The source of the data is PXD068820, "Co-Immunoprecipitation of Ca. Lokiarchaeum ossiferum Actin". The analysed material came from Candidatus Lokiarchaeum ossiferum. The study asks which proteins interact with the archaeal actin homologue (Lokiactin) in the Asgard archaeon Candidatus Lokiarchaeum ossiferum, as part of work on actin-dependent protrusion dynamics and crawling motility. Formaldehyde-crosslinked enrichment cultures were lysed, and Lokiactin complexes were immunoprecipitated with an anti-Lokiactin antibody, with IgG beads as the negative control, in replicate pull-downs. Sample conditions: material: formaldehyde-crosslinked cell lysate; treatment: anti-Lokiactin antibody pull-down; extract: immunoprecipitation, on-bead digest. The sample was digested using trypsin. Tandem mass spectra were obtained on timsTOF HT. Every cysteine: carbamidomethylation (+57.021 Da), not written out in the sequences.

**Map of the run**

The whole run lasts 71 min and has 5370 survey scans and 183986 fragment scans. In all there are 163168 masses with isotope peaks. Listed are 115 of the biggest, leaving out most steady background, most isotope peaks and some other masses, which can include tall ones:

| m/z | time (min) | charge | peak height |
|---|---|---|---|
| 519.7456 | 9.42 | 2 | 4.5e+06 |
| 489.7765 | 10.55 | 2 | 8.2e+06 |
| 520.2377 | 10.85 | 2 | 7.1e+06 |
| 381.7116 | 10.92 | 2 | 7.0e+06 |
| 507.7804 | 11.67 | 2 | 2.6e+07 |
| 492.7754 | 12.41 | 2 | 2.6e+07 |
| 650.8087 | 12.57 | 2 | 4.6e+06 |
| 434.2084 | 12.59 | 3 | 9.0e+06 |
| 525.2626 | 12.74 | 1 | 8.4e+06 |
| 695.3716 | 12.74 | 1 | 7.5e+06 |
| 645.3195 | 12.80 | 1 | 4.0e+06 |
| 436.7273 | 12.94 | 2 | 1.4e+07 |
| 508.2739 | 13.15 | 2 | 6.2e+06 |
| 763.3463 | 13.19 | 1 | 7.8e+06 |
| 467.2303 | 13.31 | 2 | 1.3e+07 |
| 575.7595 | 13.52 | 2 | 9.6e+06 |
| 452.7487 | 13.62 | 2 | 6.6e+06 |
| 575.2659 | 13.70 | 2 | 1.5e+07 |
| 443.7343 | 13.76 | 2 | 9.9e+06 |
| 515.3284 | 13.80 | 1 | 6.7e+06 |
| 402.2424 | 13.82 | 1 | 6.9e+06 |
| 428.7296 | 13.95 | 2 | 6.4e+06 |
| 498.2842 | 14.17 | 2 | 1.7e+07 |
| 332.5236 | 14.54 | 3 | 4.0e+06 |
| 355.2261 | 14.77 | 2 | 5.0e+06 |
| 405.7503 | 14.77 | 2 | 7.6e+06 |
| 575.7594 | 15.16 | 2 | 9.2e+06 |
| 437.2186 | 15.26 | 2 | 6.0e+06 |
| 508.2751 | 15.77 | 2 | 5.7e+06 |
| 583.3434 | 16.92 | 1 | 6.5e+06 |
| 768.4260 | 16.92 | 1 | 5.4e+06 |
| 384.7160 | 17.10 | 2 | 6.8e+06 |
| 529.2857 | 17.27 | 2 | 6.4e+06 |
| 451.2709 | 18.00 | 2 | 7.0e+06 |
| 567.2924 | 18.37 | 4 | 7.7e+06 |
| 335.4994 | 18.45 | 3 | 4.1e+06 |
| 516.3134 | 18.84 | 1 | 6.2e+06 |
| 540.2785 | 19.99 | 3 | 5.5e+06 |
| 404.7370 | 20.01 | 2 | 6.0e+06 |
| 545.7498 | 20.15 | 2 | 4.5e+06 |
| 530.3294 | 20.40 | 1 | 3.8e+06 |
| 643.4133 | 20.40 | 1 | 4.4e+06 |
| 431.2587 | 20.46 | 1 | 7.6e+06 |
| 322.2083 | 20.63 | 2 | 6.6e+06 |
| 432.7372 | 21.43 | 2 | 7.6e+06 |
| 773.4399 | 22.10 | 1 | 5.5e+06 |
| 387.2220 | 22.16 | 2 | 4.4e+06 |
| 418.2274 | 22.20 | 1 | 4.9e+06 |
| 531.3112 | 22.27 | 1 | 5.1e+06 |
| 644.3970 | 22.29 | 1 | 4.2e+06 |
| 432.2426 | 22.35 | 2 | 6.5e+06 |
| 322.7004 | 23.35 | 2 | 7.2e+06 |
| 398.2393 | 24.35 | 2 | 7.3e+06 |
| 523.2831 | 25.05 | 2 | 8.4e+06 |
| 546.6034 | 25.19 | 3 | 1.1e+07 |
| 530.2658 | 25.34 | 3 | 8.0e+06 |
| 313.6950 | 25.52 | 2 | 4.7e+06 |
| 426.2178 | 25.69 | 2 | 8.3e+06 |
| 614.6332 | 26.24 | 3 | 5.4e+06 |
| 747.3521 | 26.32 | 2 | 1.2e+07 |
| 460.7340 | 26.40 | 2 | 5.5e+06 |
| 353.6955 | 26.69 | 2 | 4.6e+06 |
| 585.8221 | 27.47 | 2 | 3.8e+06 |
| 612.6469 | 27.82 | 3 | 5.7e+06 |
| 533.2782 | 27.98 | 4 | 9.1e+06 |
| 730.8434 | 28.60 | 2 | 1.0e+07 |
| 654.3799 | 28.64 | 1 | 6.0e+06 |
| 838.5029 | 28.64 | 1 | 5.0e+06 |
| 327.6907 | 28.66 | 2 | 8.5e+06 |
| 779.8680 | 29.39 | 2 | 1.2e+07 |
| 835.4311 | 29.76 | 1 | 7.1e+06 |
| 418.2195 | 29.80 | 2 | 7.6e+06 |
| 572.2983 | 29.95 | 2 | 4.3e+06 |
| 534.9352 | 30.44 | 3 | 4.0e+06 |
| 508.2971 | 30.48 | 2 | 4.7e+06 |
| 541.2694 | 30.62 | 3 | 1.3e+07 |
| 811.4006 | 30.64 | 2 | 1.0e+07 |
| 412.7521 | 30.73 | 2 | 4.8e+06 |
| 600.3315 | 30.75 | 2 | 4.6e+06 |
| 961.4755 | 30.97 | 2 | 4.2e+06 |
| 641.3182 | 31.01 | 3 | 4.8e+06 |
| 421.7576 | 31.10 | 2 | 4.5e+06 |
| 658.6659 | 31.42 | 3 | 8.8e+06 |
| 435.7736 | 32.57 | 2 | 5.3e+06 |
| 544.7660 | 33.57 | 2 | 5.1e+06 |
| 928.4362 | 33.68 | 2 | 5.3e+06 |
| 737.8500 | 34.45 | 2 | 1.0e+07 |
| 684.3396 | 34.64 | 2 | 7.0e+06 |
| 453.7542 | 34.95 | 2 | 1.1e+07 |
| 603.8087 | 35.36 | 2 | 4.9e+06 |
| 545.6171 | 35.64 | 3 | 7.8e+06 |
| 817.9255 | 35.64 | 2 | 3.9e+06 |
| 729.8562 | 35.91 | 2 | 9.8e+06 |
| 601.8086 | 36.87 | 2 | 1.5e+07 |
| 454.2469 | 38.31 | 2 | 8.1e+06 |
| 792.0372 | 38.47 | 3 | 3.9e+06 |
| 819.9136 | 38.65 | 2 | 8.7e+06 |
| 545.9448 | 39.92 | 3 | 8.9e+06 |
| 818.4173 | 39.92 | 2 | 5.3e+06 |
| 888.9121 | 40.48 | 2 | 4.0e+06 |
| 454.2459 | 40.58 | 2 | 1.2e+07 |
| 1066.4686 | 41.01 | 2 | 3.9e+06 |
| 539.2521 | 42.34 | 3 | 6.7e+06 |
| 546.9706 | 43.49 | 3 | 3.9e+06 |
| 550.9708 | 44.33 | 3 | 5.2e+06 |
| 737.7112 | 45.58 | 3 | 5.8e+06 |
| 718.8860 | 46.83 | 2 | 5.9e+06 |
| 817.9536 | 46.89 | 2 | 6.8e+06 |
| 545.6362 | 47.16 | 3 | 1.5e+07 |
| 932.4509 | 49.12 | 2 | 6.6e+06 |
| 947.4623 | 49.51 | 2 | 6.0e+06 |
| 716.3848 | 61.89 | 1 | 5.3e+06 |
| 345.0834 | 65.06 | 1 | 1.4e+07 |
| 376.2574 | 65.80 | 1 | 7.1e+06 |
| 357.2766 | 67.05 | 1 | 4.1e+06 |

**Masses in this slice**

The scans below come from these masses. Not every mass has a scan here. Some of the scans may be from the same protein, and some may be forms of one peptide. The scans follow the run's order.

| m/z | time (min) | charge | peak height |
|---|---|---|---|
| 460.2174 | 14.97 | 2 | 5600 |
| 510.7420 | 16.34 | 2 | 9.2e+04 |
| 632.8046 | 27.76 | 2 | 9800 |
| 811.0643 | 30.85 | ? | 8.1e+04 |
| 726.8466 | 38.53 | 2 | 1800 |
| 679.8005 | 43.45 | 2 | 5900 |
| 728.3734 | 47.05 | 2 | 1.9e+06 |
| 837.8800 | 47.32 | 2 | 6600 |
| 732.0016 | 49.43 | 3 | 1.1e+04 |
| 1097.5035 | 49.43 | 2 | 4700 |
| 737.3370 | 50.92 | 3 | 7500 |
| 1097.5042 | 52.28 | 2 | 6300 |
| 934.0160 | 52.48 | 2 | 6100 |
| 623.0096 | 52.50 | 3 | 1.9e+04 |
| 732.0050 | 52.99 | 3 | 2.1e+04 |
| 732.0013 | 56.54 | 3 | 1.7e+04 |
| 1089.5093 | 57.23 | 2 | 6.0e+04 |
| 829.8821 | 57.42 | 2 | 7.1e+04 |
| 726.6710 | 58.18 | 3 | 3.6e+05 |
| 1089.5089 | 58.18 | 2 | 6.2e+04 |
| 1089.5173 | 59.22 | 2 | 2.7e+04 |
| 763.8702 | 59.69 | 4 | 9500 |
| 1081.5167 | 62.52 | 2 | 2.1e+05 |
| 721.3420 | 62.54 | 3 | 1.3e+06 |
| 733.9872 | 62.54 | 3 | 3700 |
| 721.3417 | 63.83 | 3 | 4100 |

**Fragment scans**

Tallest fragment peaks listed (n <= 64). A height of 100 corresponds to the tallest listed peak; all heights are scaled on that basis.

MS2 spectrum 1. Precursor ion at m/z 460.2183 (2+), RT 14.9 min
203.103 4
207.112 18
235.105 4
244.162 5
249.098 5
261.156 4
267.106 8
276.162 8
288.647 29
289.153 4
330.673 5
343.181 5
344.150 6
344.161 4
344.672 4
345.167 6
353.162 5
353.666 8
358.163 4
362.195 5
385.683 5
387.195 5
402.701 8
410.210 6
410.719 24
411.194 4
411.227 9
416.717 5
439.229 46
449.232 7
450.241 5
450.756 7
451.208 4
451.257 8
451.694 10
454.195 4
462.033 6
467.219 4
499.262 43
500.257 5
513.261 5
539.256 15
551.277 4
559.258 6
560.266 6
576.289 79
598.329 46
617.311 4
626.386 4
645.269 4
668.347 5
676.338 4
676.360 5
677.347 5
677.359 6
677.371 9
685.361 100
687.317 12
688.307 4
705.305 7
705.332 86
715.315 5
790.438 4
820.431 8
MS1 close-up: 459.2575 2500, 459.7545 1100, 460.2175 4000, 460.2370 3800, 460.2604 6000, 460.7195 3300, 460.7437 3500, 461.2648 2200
Ion assignments: y2 +TR 276.162, y3 +Y 439.229, y4 +H 576.289, y4++ 288.647, y5 +E 705.332, y6++ +V 402.701, b3 +DVE 344.150, y4-NH3 559.258, y5-H2O 687.317, y5-NH3 688.307, y5-H2O++ 344.161, parent-H2O++ 451.208
Plausible peptides:
  DVEHYTR (secure)
Source protein: Actin, cytoplasmic 2 (NEF87_003313, A0ABY6HUK8)

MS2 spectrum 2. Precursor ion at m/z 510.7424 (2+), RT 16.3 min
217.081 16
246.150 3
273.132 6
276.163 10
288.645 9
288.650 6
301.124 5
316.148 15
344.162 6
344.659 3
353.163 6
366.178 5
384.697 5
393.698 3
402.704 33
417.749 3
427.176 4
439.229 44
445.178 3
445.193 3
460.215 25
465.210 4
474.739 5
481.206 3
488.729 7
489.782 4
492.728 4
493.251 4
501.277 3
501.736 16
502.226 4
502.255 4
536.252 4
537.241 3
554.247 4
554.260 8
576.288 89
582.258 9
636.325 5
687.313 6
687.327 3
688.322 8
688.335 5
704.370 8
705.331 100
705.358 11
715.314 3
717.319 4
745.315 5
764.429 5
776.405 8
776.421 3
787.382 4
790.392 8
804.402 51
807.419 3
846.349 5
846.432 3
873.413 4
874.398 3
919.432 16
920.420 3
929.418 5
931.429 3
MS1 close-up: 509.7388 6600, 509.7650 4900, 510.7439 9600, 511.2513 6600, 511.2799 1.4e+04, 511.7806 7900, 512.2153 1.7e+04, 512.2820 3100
Relative to scan 1, the neutral mass is about 101.05 Da heavier. Shared peaks include scan 1's y2, y3, y4, y4++, y5 and y6++. Shifted by that mass: scan 1's b3 to 445.193 (b4 here).
Ion assignments: y2 +TR 276.163, y3 +Y 439.229, y4 +H 576.288, y4++ 288.650, y5 +E 705.331, y5++ 353.163, y6 +V 804.402, y6++ 402.704, y7 +D 919.432, y7++ 460.215, b2 +TD 217.081, b3 +V 316.148, b4 +E 445.193, b5 +H 582.258, b6 +Y 745.315, b7 +T 846.349, y5-H2O 687.327, y5-H2O++ 344.162, y5-NH3++ 344.659, y6-NH3 787.382, y6-H2O++ 393.698, b4-H2O 427.176, a5 554.260, a6 717.319, parent-H2O++ 501.736, parent-NH3++ 502.226, int. VEH 366.178, int. DVEH 481.206
Plausible peptides:
  TDVEHYTR (secure)
Source protein: Actin, cytoplasmic 2 (NEF87_003313, A0ABY6HUK8)

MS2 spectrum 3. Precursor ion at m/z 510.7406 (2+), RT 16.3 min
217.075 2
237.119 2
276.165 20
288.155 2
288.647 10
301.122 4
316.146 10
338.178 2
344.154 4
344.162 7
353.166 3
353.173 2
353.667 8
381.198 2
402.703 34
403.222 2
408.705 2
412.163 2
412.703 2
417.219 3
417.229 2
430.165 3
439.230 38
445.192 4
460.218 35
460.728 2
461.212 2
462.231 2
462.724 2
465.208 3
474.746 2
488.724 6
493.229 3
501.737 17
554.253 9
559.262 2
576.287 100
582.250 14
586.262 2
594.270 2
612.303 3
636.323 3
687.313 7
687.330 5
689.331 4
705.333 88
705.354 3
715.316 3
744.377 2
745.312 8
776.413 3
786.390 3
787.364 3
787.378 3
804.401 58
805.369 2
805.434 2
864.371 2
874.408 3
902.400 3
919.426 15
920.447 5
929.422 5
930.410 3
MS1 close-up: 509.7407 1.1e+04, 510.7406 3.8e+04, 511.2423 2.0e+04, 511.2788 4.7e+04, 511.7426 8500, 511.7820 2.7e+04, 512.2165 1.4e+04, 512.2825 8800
Same precursor as scan 2 and at about the same time. Recurring here: scan 2's y4, y4++, y5, y5++, y6, y6++, y7 and y7++.
Ion assignments: y2 +TR 276.165, y3 +Y 439.230, y4 +H 576.287, y4++ 288.647, y5 +E 705.333, y5++ 353.173, y6 +V 804.401, y6++ 402.703, y7 +D 919.426, y7++ 460.218, b3 +TDV 316.146, b4 +E 445.192, b5 +H 582.250, b6 +Y 745.312, y4-NH3 559.262, y5-H2O 687.313, y5-H2O++ 344.162, y6-H2O 786.390, y6-NH3 787.378, y7-NH3 902.400, a3 288.155, a5 554.253, parent-H2O++ 501.737
Plausible peptides:
  TDVEHYTR (secure)
Source protein: Actin, cytoplasmic 2 (NEF87_003313, A0ABY6HUK8)

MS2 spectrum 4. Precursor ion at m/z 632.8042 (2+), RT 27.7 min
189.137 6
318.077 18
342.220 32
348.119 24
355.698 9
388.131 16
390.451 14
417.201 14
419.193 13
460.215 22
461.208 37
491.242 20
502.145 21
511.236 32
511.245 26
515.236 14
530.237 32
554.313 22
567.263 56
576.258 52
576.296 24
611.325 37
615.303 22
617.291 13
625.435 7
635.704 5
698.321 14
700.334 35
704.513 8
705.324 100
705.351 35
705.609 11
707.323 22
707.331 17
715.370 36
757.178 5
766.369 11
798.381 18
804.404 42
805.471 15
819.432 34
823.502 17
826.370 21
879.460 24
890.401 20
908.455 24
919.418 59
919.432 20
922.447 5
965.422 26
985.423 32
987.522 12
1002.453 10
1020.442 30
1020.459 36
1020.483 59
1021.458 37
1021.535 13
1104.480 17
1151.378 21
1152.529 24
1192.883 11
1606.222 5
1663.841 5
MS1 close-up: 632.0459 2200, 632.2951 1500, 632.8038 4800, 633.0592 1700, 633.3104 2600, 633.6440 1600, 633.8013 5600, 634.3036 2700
Compared with scan 2, the neutral mass is about 244.12 Da heavier. The peaks in common include scan 2's y4, y5, y6, y7 and y7++. Shifted by that mass: scan 2's b2 to 461.208 (b4 here), b5 to 826.370 (b7 here).
Ion assignments: y4 576.296, y5 +E 705.324, y6 +V 804.404, y7 +D 919.432, y7++ 460.215, y8 +T 1020.483, y9++ +M 576.258, b4 461.208, b7 +VEH 826.370, y8-H2O 1002.453, y9-H2O++ 567.263, a7 798.381
Plausible peptides:
  IMTDVEHYTR (secure)
Source protein: Actin, cytoplasmic 2 (NEF87_003313, A0ABY6HUK8)

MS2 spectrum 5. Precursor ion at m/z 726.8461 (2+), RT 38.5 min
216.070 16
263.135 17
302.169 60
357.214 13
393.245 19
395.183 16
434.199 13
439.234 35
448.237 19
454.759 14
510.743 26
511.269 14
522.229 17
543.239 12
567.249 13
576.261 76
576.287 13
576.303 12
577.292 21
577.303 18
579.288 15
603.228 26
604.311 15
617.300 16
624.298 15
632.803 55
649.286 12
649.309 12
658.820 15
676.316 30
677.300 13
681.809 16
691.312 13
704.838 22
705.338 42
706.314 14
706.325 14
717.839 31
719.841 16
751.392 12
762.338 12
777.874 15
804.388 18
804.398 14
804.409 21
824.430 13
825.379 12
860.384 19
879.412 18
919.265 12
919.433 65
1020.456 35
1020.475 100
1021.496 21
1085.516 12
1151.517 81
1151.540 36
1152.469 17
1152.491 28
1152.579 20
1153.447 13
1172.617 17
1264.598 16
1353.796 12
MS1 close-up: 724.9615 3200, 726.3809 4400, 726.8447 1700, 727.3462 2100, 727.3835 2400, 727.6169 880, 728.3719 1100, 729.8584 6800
Relative to scan 4, the neutral mass is about 188.08 Da heavier. The peaks in common include that scan's y4, y5, y6, y7, y8 and y9++. Moved by the same mass: that scan's b4 to 649.286 (b6 here).
Ion assignments: y3 +YTR 439.234, y4 +H 576.287, y5 +E 705.338, y6 +V 804.398, y7 +D 919.433, y8 +T 1020.475, y8++ 510.743, y9 +M 1151.517, y9++ 576.261, y10 +I 1264.598, y10++ 632.803, y11++ +S 676.316, b3 +TSI 302.169, b6 +MTD 649.286, y9-H2O++ 567.249, y10-NH3++ 624.298, parent-H2O++ 717.839
Plausible peptides:
  TSIMTDVEHYTR (secure)
Source protein: Actin, cytoplasmic 2 (NEF87_003313, A0ABY6HUK8)

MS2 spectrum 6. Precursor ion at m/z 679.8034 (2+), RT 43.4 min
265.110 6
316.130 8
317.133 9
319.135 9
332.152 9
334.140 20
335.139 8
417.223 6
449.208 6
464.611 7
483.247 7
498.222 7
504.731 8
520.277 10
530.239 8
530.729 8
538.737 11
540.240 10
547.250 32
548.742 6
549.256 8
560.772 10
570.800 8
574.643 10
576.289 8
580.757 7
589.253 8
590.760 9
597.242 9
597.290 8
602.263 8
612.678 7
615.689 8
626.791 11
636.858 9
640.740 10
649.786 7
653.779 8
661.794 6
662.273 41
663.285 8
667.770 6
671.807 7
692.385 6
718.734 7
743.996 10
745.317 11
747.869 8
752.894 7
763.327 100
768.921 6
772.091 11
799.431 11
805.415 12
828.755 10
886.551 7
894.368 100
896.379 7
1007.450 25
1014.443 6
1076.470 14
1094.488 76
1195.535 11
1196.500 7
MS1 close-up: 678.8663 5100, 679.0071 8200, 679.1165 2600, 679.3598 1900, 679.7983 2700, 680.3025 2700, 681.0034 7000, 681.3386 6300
Ion assignments: y2 +HY 319.135, y4 +VE 547.250, y5 +D 662.273, y6 +T 763.327, y7 +M 894.368, y8 +I 1007.450, y9 +S 1094.488, y10 +T 1195.535, b10++ 589.253, y6-H2O 745.317, y9-H2O 1076.470, y9-H2O++ 538.737, b3-H2O 334.140
Plausible peptides:
  YTSIMTDVEHY (secure)
Source protein: Actin, cytoplasmic 2 (NEF87_003313, A0ABY6HUK8)

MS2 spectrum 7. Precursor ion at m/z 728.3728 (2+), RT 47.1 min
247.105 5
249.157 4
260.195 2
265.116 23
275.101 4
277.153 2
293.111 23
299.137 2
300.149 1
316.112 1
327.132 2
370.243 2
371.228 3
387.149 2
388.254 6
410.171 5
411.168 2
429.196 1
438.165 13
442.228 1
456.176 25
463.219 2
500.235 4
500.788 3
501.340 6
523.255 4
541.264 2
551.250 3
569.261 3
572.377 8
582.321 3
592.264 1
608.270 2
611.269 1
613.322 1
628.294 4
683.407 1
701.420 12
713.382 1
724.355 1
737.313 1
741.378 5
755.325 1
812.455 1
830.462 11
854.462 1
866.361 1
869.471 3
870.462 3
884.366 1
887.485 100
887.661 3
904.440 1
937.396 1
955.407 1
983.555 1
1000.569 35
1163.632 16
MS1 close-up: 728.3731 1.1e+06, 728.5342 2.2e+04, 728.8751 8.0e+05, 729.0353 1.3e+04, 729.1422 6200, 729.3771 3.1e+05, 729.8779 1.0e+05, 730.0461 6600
Ion assignments: y2 +LK 260.195, y3 +Q 388.254, y4 +L 501.340, y5 +A 572.377, y6 +E 701.420, y7 +E 830.462, y8 +G 887.485, y9 +I 1000.569, y9++ 500.788, y10 +Y 1163.632, y10++ 582.321, b2 +EY 293.111, b3 +Y 456.176, b4 +I 569.261, b6 +GE 755.325, b7 +E 884.366, b8 +A 955.407, y3-H2O 370.243, y3-NH3 371.228, y6-H2O 683.407, y7-H2O 812.455, y8-H2O 869.471, y8-NH3 870.462, b2-H2O 275.101, b3-H2O 438.165, b4-H2O 551.250, b5-H2O 608.270, b6-H2O 737.313, b7-H2O 866.361, b8-H2O 937.396, a2 265.116, a4 541.264, int. YI 277.153, int. YY-CO 299.137, int. GEE 316.112, int. YY 327.132, int. GEEA 387.149, int. IGEE 429.196, int. EALQ 442.228, int. YIGE 463.219
Plausible peptides:
  EYYIGEEALQLK (secure)
Source protein: Actin, cytoplasmic 2 (NEF87_003313, A0ABY6HUK8)

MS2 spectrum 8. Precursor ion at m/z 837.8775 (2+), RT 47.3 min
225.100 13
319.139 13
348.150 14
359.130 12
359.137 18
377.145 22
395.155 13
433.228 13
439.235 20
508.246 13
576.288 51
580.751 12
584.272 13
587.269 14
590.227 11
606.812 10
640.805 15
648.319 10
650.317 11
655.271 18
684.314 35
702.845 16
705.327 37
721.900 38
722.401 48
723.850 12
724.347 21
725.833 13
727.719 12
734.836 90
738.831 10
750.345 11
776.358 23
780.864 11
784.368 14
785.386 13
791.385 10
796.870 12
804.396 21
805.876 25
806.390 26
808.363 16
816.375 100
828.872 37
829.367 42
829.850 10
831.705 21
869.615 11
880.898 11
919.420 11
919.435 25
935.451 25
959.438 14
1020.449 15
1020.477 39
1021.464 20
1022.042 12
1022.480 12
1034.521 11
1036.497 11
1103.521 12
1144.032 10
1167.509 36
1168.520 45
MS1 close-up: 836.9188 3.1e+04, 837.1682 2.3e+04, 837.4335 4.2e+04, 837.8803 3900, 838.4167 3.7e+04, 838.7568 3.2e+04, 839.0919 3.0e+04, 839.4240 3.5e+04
Against scan 5, this peptide measures about 222.06 Da heavier. Recurring here: that scan's y3, y4, y5, y6, y7 and y8.
Ion assignments: y3 +YTR 439.235, y4 +H 576.288, y5 +E 705.327, y6 +V 804.396, y7 +D 919.420, y8 +T 1020.477, y9 +M[+15.9949] 1167.509, y10++ +I 640.805, y11++ +S 684.314, y12++ +T 734.836, b3 +[+43.0058]-YTS 395.155, b4 +I 508.246, b5 +M[+15.9949] 655.271, y12-H2O++ 725.833, b3-H2O 377.145, parent-CH4SO++ 805.876, parent-H2O++ 828.872, parent-NH3++ 829.367, y9 M+1 1168.520
Plausible peptides:
  [+43.0058]-YTSIM[+15.9949]TDVEHYTR (probable)
Source protein: Actin, cytoplasmic 2 (NEF87_003313, A0ABY6HUK8)

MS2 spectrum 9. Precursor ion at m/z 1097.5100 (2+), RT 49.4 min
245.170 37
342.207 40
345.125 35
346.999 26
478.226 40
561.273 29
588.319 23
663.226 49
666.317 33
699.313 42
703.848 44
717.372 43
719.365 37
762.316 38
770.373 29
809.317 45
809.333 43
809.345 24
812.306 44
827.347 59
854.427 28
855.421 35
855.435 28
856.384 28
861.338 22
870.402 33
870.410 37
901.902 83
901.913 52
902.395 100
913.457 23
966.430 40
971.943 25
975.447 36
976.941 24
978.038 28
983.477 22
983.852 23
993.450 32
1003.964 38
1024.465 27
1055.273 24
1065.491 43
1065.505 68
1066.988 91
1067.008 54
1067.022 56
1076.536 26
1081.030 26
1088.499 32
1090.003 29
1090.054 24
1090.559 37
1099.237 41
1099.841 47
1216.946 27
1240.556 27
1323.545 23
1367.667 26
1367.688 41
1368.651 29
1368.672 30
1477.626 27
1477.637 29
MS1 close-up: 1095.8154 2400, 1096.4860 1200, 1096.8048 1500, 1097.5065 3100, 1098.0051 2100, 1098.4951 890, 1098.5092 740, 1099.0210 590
Ion assignments: y6 827.347, y12 1477.637, y15++ +PVE 901.913, y16++ +F 975.447, b5 588.319, b6 +E 717.372, b7 +H 854.427, b12 1367.667, b17++ 1024.465, y6-H2O 809.333, y11-NH3 1323.545, y16-H2O++ 966.430, parent-CH4SO++ 1065.505, parent-H2O++ 1088.499, b7 M+1 855.435, b12 M+1 1368.672
Plausible peptides:
  LMFPVEHGVIEDWM[+15.9949]AM[+15.9949]EK (probable)
Source protein: Actin, cytoplasmic 2 (NEF87_003313, A0ABY6HUK8)

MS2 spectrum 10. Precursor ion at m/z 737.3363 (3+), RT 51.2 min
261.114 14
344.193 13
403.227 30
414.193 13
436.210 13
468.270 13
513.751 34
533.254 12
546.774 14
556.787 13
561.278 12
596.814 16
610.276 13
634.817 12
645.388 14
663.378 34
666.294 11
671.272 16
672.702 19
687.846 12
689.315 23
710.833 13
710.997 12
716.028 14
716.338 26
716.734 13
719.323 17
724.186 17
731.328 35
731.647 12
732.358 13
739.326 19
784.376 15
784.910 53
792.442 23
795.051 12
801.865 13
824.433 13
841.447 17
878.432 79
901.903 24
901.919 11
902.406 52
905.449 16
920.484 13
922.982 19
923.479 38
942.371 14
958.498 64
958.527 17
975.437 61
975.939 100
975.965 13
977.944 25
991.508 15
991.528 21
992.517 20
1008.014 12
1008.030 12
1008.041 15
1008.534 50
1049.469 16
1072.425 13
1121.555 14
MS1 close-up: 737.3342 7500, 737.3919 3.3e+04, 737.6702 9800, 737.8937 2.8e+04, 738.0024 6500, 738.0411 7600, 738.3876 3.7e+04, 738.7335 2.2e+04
Ion assignments: no ion series assigned
Plausible peptides: none found

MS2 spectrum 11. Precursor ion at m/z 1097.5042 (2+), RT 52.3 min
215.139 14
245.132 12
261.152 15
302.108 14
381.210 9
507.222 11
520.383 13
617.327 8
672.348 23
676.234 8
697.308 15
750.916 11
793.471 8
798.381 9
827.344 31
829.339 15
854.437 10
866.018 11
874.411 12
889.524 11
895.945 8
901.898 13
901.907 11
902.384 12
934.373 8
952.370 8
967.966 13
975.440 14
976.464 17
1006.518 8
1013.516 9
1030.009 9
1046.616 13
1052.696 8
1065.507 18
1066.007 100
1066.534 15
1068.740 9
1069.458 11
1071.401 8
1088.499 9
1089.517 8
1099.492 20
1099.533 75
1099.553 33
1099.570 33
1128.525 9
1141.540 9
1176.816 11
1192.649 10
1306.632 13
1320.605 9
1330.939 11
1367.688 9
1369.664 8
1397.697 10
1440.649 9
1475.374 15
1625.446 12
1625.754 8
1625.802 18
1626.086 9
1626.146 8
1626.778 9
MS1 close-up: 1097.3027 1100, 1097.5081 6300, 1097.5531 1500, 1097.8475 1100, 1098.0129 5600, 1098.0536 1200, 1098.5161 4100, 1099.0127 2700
Same precursor as scan 9, but 3 min later. The peaks in common include scan 9's b7, y6, y15++ and y16++.
Ion assignments: y6 827.344, y8 +ED 1071.401, y15++ 901.907, y16++ +F 975.440, b2 +LM 245.132, b7 854.437, parent-CH4SO++ 1065.507, parent-H2O++ 1088.499
Plausible peptides:
  LMFPVEHGVIEDWM[+15.9949]AM[+15.9949]EK (probable)
Source protein: Actin, cytoplasmic 2 (NEF87_003313, A0ABY6HUK8)

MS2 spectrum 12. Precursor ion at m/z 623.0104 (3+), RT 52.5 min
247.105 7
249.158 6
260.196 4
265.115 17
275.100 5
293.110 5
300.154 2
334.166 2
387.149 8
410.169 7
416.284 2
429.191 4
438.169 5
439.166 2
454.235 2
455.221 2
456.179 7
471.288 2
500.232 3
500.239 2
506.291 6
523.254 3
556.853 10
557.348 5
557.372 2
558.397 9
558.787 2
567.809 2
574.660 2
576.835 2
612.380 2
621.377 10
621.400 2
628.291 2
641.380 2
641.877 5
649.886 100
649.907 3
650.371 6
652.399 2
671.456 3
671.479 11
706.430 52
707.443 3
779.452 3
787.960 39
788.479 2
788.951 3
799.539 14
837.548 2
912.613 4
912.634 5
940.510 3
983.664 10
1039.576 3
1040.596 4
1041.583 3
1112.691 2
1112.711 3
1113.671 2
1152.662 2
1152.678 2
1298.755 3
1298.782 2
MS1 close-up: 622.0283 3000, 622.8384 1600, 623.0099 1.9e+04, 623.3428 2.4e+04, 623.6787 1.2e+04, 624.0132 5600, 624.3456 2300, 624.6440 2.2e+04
Compared with scan 7, the neutral mass is about 411.28 Da heavier. Recurring here: that scan's b2, b3 and y2. Moved by the same mass: that scan's y3 to 799.539 (y7 here), y4 to 912.634 (y8 here), y5 to 983.664 (y9 here), y6 to 1112.711 (y10 here), y8 to 1298.755 (y12 here).
Ion assignments: y2 +LK 260.196, y4 +GV 416.284, y5 +K[+14.0157] 558.397, y6 +L 671.479, y7 +Q 799.539, y8 +L 912.634, y9 +A 983.664, y10 +E 1112.711, y10++ 556.853, y11++ +E 621.377, y12 +G 1298.755, y12++ 649.886, y13++ +I 706.430, y13+++ 471.288, y14++ +Y 787.960, b2 +EY 293.110, b3 +Y 456.179, y11-H2O++ 612.380, y12-NH3++ 641.380, y14-NH3++ 779.452, b2-H2O 275.100, b3-H2O 438.169, a2 265.115, int. IGE 300.154, int. GEEA 387.149
Plausible peptides:
  EYYIGEEALQLK[+14.0157]GVLK (probable)
Source protein: Actin, cytoplasmic 2 (NEF87_003313, A0ABY6HUK8)

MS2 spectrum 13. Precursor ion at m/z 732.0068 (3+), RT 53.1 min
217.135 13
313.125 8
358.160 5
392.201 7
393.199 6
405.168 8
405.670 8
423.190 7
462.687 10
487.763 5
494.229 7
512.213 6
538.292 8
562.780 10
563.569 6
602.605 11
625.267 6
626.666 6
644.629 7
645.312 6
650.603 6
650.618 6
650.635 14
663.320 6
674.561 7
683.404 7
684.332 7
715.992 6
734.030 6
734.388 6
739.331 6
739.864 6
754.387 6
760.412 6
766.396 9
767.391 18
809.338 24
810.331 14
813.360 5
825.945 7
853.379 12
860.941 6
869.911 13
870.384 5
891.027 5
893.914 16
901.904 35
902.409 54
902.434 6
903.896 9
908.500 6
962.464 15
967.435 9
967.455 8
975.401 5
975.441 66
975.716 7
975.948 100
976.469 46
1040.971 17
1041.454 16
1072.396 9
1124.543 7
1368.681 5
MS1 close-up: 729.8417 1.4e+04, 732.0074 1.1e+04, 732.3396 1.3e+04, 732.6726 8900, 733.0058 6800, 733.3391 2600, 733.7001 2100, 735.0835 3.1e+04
Ion assignments: y3 +M[+15.9949]EK 423.190, y4 +A 494.229, y12++ 739.331, y14++ +VE 853.379, y15++ +P 901.904, y16++ +F 975.441, y16+++ 650.635, y17++ +M 1040.971, b3 +LMF 392.201, b12++ 684.332, y6-H2O 809.338, y6-H2O++ 405.168, y7-H2O++ 462.687, y15-CH4SO++ 869.911, a2 217.135, int. IED 358.160, y6-H2O++ M+1 405.670, y15++ M+1 902.409, y16++ M+1 975.948
Plausible peptides:
  LMFPVEHGVIEDWM[+15.9949]AM[+15.9949]EK (favoured)
  LMFPVEHGVIEDW[+15.9949]MAM[+15.9949]EK (outside chance)
Source protein: Actin, cytoplasmic 2 (NEF87_003313, A0ABY6HUK8)

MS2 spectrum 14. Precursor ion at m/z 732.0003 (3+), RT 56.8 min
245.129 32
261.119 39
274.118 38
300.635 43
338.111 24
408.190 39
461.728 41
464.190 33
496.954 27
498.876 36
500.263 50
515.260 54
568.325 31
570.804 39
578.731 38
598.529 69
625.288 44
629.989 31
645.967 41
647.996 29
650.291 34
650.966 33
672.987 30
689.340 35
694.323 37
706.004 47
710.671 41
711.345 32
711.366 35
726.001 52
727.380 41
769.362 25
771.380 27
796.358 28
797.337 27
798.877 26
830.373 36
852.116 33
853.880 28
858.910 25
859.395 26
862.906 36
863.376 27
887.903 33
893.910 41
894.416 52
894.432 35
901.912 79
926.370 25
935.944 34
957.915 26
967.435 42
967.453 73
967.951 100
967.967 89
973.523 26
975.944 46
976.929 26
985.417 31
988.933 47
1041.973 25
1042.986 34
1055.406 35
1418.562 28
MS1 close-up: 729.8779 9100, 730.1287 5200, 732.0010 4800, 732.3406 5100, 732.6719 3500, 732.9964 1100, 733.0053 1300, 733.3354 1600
Ion assignments: y7 926.370, y8 +E 1055.406, y15++ 893.910, y16++ +F 967.453, b3 +LM[+15.9949]F 408.190, b15++ 894.416, y10-H2O++ 625.288, parent-CH4SO+++ 710.671, parent-H2O+++ 726.001, y16++ M+1 967.951
Plausible peptides:
  LM[+15.9949]FPVEHGVIEDWM[+15.9949]AMEK (outside chance)
  LM[+15.9949]FPVEHGVIEDWMAM[+15.9949]EK (outside chance)
Source protein: Actin, cytoplasmic 2 (NEF87_003313, A0ABY6HUK8), if the peptide is right

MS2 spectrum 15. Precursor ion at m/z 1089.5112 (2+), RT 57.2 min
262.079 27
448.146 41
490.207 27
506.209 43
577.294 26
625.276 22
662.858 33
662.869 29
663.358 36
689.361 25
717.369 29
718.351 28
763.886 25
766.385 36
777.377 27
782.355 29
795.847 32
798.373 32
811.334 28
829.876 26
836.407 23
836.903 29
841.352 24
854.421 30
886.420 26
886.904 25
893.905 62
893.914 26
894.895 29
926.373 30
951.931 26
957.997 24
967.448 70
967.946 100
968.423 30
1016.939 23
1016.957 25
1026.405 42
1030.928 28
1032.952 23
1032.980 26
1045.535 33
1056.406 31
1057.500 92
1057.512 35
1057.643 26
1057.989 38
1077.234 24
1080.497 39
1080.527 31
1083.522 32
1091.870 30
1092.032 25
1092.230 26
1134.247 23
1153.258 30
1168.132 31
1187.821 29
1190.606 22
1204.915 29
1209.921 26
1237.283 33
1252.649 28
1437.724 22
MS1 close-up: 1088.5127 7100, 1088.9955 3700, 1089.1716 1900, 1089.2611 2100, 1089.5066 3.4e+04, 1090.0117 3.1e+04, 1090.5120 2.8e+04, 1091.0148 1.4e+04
Compared with scan 11, this peptide measures about 15.99 Da lighter. Shared peaks include that scan's b7. Moved by the same mass, divided by the ion's charge: scan 11's y15++ to 893.914, y16++ to 967.448.
Ion assignments: y5 625.276, y6 +W 811.334, y7 +D 926.373, y13++ 795.847, y15++ +PV 893.914, y16++ +F 967.448, y17++ +M 1032.952, b6 717.369, b7 +H 854.421, b11 1252.649, b13++ +DW 777.377, b16++ +MAM[+15.9949] 951.931, b7-H2O 836.407, parent-CH4SO++ 1057.512, parent-H2O++ 1080.497, y16++ M+1 967.946
Plausible peptides:
  LMFPVEHGVIEDWMAM[+15.9949]EK (favoured)
  LMFPVEHGVIEDWM[+15.9949]AMEK (outside chance)
Source protein: Actin, cytoplasmic 2 (NEF87_003313, A0ABY6HUK8)

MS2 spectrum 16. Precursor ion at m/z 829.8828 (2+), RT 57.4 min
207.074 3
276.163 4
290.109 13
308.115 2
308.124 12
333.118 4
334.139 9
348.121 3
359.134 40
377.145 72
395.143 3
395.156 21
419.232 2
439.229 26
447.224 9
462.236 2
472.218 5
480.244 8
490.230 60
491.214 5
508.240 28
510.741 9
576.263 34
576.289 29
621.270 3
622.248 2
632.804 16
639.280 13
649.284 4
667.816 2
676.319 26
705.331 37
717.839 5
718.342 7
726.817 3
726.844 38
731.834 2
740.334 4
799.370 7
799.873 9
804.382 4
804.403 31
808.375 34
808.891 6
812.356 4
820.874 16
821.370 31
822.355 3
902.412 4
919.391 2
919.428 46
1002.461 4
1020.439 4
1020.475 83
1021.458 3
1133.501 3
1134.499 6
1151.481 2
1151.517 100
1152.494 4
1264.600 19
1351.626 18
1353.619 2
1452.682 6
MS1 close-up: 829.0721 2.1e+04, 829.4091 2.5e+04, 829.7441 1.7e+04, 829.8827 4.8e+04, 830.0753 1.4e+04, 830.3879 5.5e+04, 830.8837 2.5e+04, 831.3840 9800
Relative to scan 8, this peptide measures about 15.99 Da lighter. Recurring here: scan 8's b3, b4, y3, y4, y5, y6, y7 and y8. Shifted by that mass, divided by the ion's charge: that scan's b5 to 639.280, y9 to 1151.517, y10++ to 632.804, y11++ to 676.319, y12++ to 726.844.
Ion assignments: y2 +TR 276.163, y3 +Y 439.229, y4 +H 576.289, y5 +E 705.331, y6 +V 804.403, y7 +D 919.428, y8 +T 1020.475, y8++ 510.741, y9 +M 1151.517, y9++ 576.263, y10 +I 1264.600, y10++ 632.804, y11 +S 1351.626, y11++ 676.319, y12 +T 1452.682, y12++ 726.844, b1 +[+43.0058]-Y 207.074, b2 +T 308.124, b3 +S 395.156, b4 +I 508.240, b5 +M 639.280, b6 +T 740.334, y8-H2O 1002.461, y9-H2O 1133.501, y9-NH3 1134.499, y12-H2O++ 717.839, b3-H2O 377.145, b4-H2O 490.230, b5-H2O 621.270, a4 480.244, parent-H2O++ 820.874, parent-NH3++ 821.370, int. MTD 348.121, y12-H2O++ M+1 718.342
Plausible peptides:
  [+43.0058]-YTSIMTDVEHYTR (probable)
Source protein: Actin, cytoplasmic 2 (NEF87_003313, A0ABY6HUK8)

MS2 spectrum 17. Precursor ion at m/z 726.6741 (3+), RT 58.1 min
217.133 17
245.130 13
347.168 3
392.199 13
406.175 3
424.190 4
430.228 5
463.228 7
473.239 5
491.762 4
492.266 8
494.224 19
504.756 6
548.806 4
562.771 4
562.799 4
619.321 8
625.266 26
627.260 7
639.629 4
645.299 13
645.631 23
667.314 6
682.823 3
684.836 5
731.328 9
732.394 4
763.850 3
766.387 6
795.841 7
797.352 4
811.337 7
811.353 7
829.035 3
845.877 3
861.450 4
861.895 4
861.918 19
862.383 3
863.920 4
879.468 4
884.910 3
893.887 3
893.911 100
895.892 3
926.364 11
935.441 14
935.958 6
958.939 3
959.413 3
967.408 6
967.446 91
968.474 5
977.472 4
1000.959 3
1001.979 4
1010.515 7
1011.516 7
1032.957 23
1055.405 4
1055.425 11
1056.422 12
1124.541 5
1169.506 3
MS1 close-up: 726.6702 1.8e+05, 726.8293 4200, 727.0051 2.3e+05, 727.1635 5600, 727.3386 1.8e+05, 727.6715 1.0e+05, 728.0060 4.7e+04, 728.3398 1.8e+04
Against scan 11, the neutral mass is about 15.99 Da lighter. Shared peaks include scan 11's b2. Moved by the same mass, divided by the ion's charge: that scan's y6 to 811.353, y8 to 1055.425, y15++ to 893.911, y16++ to 967.446.
Ion assignments: y4 494.224, y5 +M 625.266, y6 +W 811.353, y6++ 406.175, y7 +D 926.364, y8 +E 1055.425, y12++ 731.328, y13++ +E 795.841, y15++ +PV 893.911, y16++ +F 967.446, y16+++ 645.299, y17++ +M 1032.957, b2 +LM 245.130, b3 +F 392.199, b9 1010.515, y4-CH4SO 430.228, y13-CH4SO++ 763.850, y15-H2O++ 884.910, y16-CH4SO++ 935.441, y16-NH3++ 958.939, y17-CH4SO++ 1000.959, a2 217.133, int. PVEH 463.228, int. FPVE 473.239, int. PVEHGV 619.321, y16+++ M+1 645.631, b9 M+1 1011.516, y8 M+1 1056.422
Plausible peptides:
  LMFPVEHGVIEDWMAM[+15.9949]EK (probable)
Source protein: Actin, cytoplasmic 2 (NEF87_003313, A0ABY6HUK8)

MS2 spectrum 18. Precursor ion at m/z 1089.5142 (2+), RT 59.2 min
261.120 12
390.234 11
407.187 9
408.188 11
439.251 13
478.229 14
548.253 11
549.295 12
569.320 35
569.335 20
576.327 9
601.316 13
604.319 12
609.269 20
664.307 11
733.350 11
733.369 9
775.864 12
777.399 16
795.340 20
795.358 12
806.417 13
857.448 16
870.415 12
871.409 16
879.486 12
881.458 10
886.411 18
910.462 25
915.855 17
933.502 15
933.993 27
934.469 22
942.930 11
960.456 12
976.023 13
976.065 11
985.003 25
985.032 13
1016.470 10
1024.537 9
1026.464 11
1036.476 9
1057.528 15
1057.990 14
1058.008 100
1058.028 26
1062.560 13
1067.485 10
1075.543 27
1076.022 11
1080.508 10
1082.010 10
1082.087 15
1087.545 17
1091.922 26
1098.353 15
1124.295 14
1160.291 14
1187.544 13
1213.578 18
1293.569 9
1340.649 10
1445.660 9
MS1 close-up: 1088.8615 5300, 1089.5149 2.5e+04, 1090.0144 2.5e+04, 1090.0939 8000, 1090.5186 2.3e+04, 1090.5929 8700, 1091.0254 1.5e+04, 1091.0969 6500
Ion assignments: y4 478.229, y5 +M 609.269, y6 +W 795.358, y12 1445.660, b3 +LM[+15.9949]F 408.188, b5 +PV 604.319, b6 +E 733.350, b7 +H 870.415, b15++ 886.411, b17++ +ME 1016.470, b7-CH4SO 806.417, b16-H2O++ 942.930, parent-H2O++ 1080.508
Plausible peptides:
  LM[+15.9949]FPVEHGVIEDWMAMEK (probable)
Source protein: Actin, cytoplasmic 2 (NEF87_003313, A0ABY6HUK8)

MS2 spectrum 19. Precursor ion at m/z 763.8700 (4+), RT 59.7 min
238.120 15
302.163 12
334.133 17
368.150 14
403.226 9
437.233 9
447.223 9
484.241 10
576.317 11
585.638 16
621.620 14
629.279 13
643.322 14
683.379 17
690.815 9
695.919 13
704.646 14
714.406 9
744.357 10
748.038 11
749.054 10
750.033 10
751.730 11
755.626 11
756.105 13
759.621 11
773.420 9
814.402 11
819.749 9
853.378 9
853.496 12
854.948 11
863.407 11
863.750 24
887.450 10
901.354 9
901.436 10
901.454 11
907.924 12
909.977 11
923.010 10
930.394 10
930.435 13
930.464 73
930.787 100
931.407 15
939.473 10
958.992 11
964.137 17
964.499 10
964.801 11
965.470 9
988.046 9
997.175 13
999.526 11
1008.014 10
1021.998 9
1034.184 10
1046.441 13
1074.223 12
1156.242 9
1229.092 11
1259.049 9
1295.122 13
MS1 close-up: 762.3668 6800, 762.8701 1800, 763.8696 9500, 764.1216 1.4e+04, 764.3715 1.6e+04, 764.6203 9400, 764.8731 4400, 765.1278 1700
Ion assignments: y20++ 1229.092, y20+++ 819.749, y21+++ +M 863.407, b4-H2O 447.223, parent-NH3++++ 759.621
Plausible peptides:
  YTSIMTDVEHYTREYYIGEEALQLK (uncertain)
Source protein: Actin, cytoplasmic 2 (NEF87_003313, A0ABY6HUK8), if the peptide is right

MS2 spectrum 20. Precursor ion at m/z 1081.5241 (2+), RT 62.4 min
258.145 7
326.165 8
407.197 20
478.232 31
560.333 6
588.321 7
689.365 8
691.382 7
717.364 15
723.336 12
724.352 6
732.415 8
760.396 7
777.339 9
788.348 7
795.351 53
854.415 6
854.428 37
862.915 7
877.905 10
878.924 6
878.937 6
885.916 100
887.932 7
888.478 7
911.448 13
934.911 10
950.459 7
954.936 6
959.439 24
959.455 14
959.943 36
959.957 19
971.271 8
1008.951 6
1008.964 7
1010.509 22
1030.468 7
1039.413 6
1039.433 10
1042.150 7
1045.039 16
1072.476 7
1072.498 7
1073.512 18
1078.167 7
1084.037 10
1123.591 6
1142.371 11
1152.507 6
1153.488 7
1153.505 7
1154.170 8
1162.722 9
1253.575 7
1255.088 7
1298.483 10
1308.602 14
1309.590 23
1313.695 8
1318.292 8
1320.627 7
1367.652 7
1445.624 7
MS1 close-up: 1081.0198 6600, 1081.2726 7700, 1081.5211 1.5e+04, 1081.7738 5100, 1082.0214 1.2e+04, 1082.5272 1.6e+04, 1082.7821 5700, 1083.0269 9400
Relative to scan 17, the neutral mass is about 15.97 Da lighter. The peaks in common include scan 17's b9. Moved by the same mass, divided by the ion's charge: scan 17's y12++ to 723.336, y15++ to 885.916, y16++ to 959.455.
Ion assignments: y3 +MEK 407.197, y4 +A 478.232, y6 +WM 795.351, y8 +ED 1039.413, y9 +I 1152.507, y11 +GV 1308.602, y12++ +H 723.336, y15++ +PVE 885.916, y16++ +F 959.455, b5 588.321, b6 +E 717.364, b7 +H 854.428, b8 +G 911.448, b9 +V 1010.509, b10 +I 1123.591, b12 +ED 1367.652, y2-H2O 258.145, y6-H2O 777.339, y16-H2O++ 950.459, a6 689.365, parent-H2O++ 1072.498, y16++ M+1 959.957, y9 M+1 1153.505
Plausible peptides:
  LMFPVEHGVIEDWMAMEK (probable)
Source protein: Actin, cytoplasmic 2 (NEF87_003313, A0ABY6HUK8)

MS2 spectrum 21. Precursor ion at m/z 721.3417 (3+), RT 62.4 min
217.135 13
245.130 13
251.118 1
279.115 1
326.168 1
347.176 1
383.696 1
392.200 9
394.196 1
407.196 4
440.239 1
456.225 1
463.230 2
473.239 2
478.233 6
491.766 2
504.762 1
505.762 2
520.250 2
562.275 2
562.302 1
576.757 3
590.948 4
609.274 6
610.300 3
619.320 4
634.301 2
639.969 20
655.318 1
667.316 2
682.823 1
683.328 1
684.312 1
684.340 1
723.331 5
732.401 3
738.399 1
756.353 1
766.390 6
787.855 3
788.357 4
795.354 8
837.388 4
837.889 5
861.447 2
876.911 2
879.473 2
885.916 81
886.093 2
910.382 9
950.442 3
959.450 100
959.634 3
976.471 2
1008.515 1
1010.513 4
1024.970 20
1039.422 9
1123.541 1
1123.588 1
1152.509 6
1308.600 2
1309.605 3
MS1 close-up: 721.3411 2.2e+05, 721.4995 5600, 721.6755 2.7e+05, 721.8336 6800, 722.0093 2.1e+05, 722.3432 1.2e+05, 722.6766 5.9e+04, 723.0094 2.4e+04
The same neutral mass as scan 20, in a different charge state and at about the same time. Shared peaks include scan 20's y4, y6, y8, y9, y11, y12++, y15++ and y16++.
Ion assignments: y3 +MEK 407.196, y4 +A 478.233, y5 +M 609.274, y6 +W 795.354, y7 +D 910.382, y8 +E 1039.422, y9 +I 1152.509, y9++ 576.757, y11 +GV 1308.600, y12++ +H 723.331, y13++ +E 787.855, y14++ +V 837.388, y15++ +P 885.916, y15+++ 590.948, y16++ +F 959.450, y16+++ 639.969, y17++ +M 1024.970, b2 +LM 245.130, b3 +F 392.200, b8++ 456.225, b9 +V 1010.513, b9++ 505.762, b10 +I 1123.588, b10++ 562.302, b12++ +ED 684.340, y15-H2O++ 876.911, y16-H2O++ 950.442, a2 217.135, int. MF 279.115, int. PVEH 463.230, int. FPVE 473.239, int. PVEHG 520.250, int. PVEHGV 619.320, y13++ M+1 788.357, y14++ M+1 837.889, y11 M+1 1309.605
Plausible peptides:
  LMFPVEHGVIEDWMAMEK (secure)
Source protein: Actin, cytoplasmic 2 (NEF87_003313, A0ABY6HUK8)

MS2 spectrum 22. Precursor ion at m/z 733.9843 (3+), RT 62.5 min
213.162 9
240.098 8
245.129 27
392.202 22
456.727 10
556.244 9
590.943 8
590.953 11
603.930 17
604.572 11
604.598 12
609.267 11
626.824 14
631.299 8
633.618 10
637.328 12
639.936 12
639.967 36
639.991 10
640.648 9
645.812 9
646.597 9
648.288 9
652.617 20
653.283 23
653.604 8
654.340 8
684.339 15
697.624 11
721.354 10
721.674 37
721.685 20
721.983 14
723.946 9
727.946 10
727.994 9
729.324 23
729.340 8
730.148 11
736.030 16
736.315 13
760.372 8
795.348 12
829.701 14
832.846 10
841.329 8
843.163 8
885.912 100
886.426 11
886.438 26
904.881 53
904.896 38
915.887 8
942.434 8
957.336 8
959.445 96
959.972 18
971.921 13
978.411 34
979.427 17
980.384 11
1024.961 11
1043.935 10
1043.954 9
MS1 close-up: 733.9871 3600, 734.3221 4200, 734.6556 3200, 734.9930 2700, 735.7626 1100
Ion assignments: y5 609.267, y6 +W 795.348, y15++ 904.881, y16++ +F 978.411, y16+++ 652.617, y17++ +M 1043.935, b2 +LM 245.129, b3 +F 392.202, parent-H2O+++ 727.994
Plausible peptides:
  LMFPVEHGVIEDWMAMEK with a calcium ion in place of two protons (+37.947 Da) (unlocalised) (uncertain)
Source protein: Actin, cytoplasmic 2 (NEF87_003313, A0ABY6HUK8), if the peptide is right

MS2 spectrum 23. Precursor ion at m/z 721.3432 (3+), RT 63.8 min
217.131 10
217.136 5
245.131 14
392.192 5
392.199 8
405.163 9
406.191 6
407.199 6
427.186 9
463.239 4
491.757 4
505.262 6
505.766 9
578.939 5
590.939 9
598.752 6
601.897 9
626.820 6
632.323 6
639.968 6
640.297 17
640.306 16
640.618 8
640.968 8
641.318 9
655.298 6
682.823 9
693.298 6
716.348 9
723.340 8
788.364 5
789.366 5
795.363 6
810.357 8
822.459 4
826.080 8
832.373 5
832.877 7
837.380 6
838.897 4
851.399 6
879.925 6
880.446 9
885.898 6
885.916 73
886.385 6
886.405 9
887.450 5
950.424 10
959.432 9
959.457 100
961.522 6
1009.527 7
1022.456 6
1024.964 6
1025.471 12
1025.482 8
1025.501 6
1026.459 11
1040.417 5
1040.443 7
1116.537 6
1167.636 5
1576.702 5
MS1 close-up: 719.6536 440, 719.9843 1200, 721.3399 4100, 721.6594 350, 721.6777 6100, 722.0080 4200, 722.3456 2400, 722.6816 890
The same precursor as scan 21. Recurring here: scan 21's y3, y6, y12++, y14++, y15++, y16++, y16+++ and y17++.
Ion assignments: y3 +MEK 407.199, y6 +WMA 795.363, y12++ 723.340, y14++ +VE 837.380, y15++ +P 885.916, y16++ +F 959.457, y16+++ 639.968, y17++ +M 1024.964, b2 +LM 245.131, b3 +F 392.199, b9++ 505.766, b11++ +IE 626.820, y16-H2O++ 950.424, a2 217.136, y17++ M+1 1025.471
Plausible peptides:
  LMFPVEHGVIEDWMAMEK (secure)
Source protein: Actin, cytoplasmic 2 (NEF87_003313, A0ABY6HUK8)

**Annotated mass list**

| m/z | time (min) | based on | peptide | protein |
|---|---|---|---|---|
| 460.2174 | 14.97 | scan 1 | DVEHYTR | Actin, cytoplasmic 2 (A0ABY6HUK8) |
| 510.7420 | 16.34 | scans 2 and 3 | TDVEHYTR | Actin, cytoplasmic 2 (A0ABY6HUK8) |
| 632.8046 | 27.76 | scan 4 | IMTDVEHYTR | Actin, cytoplasmic 2 (A0ABY6HUK8) |
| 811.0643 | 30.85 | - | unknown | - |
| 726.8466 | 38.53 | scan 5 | TSIMTDVEHYTR | Actin, cytoplasmic 2 (A0ABY6HUK8) |
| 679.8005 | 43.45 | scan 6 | YTSIMTDVEHY | Actin, cytoplasmic 2 (A0ABY6HUK8) |
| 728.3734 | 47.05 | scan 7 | EYYIGEEALQLK | Actin, cytoplasmic 2 (A0ABY6HUK8) |
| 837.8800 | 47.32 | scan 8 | [+43.0058]-YTSIM[+15.9949]TDVEHYTR | Actin, cytoplasmic 2 (A0ABY6HUK8) |
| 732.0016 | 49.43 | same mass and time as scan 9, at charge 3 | LMFPVEHGVIEDWM[+15.9949]AM[+15.9949]EK | Actin, cytoplasmic 2 (A0ABY6HUK8) |
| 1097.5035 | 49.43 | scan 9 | LMFPVEHGVIEDWM[+15.9949]AM[+15.9949]EK | Actin, cytoplasmic 2 (A0ABY6HUK8) |
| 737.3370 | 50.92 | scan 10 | unknown | - |
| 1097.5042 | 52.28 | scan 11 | LMFPVEHGVIEDWM[+15.9949]AM[+15.9949]EK | Actin, cytoplasmic 2 (A0ABY6HUK8) |
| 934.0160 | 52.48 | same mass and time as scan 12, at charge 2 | EYYIGEEALQLK[+14.0157]GVLK | Actin, cytoplasmic 2 (A0ABY6HUK8) |
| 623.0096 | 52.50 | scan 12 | EYYIGEEALQLK[+14.0157]GVLK | Actin, cytoplasmic 2 (A0ABY6HUK8) |
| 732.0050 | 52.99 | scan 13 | LMFPVEHGVIEDWM[+15.9949]AM[+15.9949]EK (site uncertain) | Actin, cytoplasmic 2 (A0ABY6HUK8) |
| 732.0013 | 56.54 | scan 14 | LM[+15.9949]FPVEHGVIEDWM[+15.9949]AMEK (only a guess) | Actin, cytoplasmic 2 (A0ABY6HUK8), if the peptide is right |
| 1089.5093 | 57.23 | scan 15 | LMFPVEHGVIEDWMAM[+15.9949]EK (site uncertain) | Actin, cytoplasmic 2 (A0ABY6HUK8) |
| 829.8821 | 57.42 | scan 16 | [+43.0058]-YTSIMTDVEHYTR | Actin, cytoplasmic 2 (A0ABY6HUK8) |
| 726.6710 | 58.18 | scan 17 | LMFPVEHGVIEDWMAM[+15.9949]EK | Actin, cytoplasmic 2 (A0ABY6HUK8) |
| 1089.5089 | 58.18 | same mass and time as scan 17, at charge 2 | LMFPVEHGVIEDWMAM[+15.9949]EK | Actin, cytoplasmic 2 (A0ABY6HUK8) |
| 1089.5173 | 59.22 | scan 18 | LM[+15.9949]FPVEHGVIEDWMAMEK | Actin, cytoplasmic 2 (A0ABY6HUK8) |
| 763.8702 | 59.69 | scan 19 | YTSIMTDVEHYTREYYIGEEALQLK (uncertain) | Actin, cytoplasmic 2 (A0ABY6HUK8), if the peptide is right |
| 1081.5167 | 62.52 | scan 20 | LMFPVEHGVIEDWMAMEK | Actin, cytoplasmic 2 (A0ABY6HUK8) |
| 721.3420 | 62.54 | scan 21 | LMFPVEHGVIEDWMAMEK | Actin, cytoplasmic 2 (A0ABY6HUK8) |
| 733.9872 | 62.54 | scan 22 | LMFPVEHGVIEDWMAMEK with a calcium ion in place of two protons (+37.947 Da) (unlocalised) (only a guess) | Actin, cytoplasmic 2 (A0ABY6HUK8), if the peptide is right |
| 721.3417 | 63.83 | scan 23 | LMFPVEHGVIEDWMAMEK | Actin, cytoplasmic 2 (A0ABY6HUK8) |

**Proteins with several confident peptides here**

- Scans 1, 2, 3, 4, 5, 6, 7, 8, 9, 11, 12, 13, 15, 16, 17, 18, 20, 21 and 23: 9 peptides of Actin, cytoplasmic 2 (NEF87_003313, A0ABY6HUK8). These scans cover residues 41-87 of its 377 residues. Scans 14, 19 and 22 may belong here too.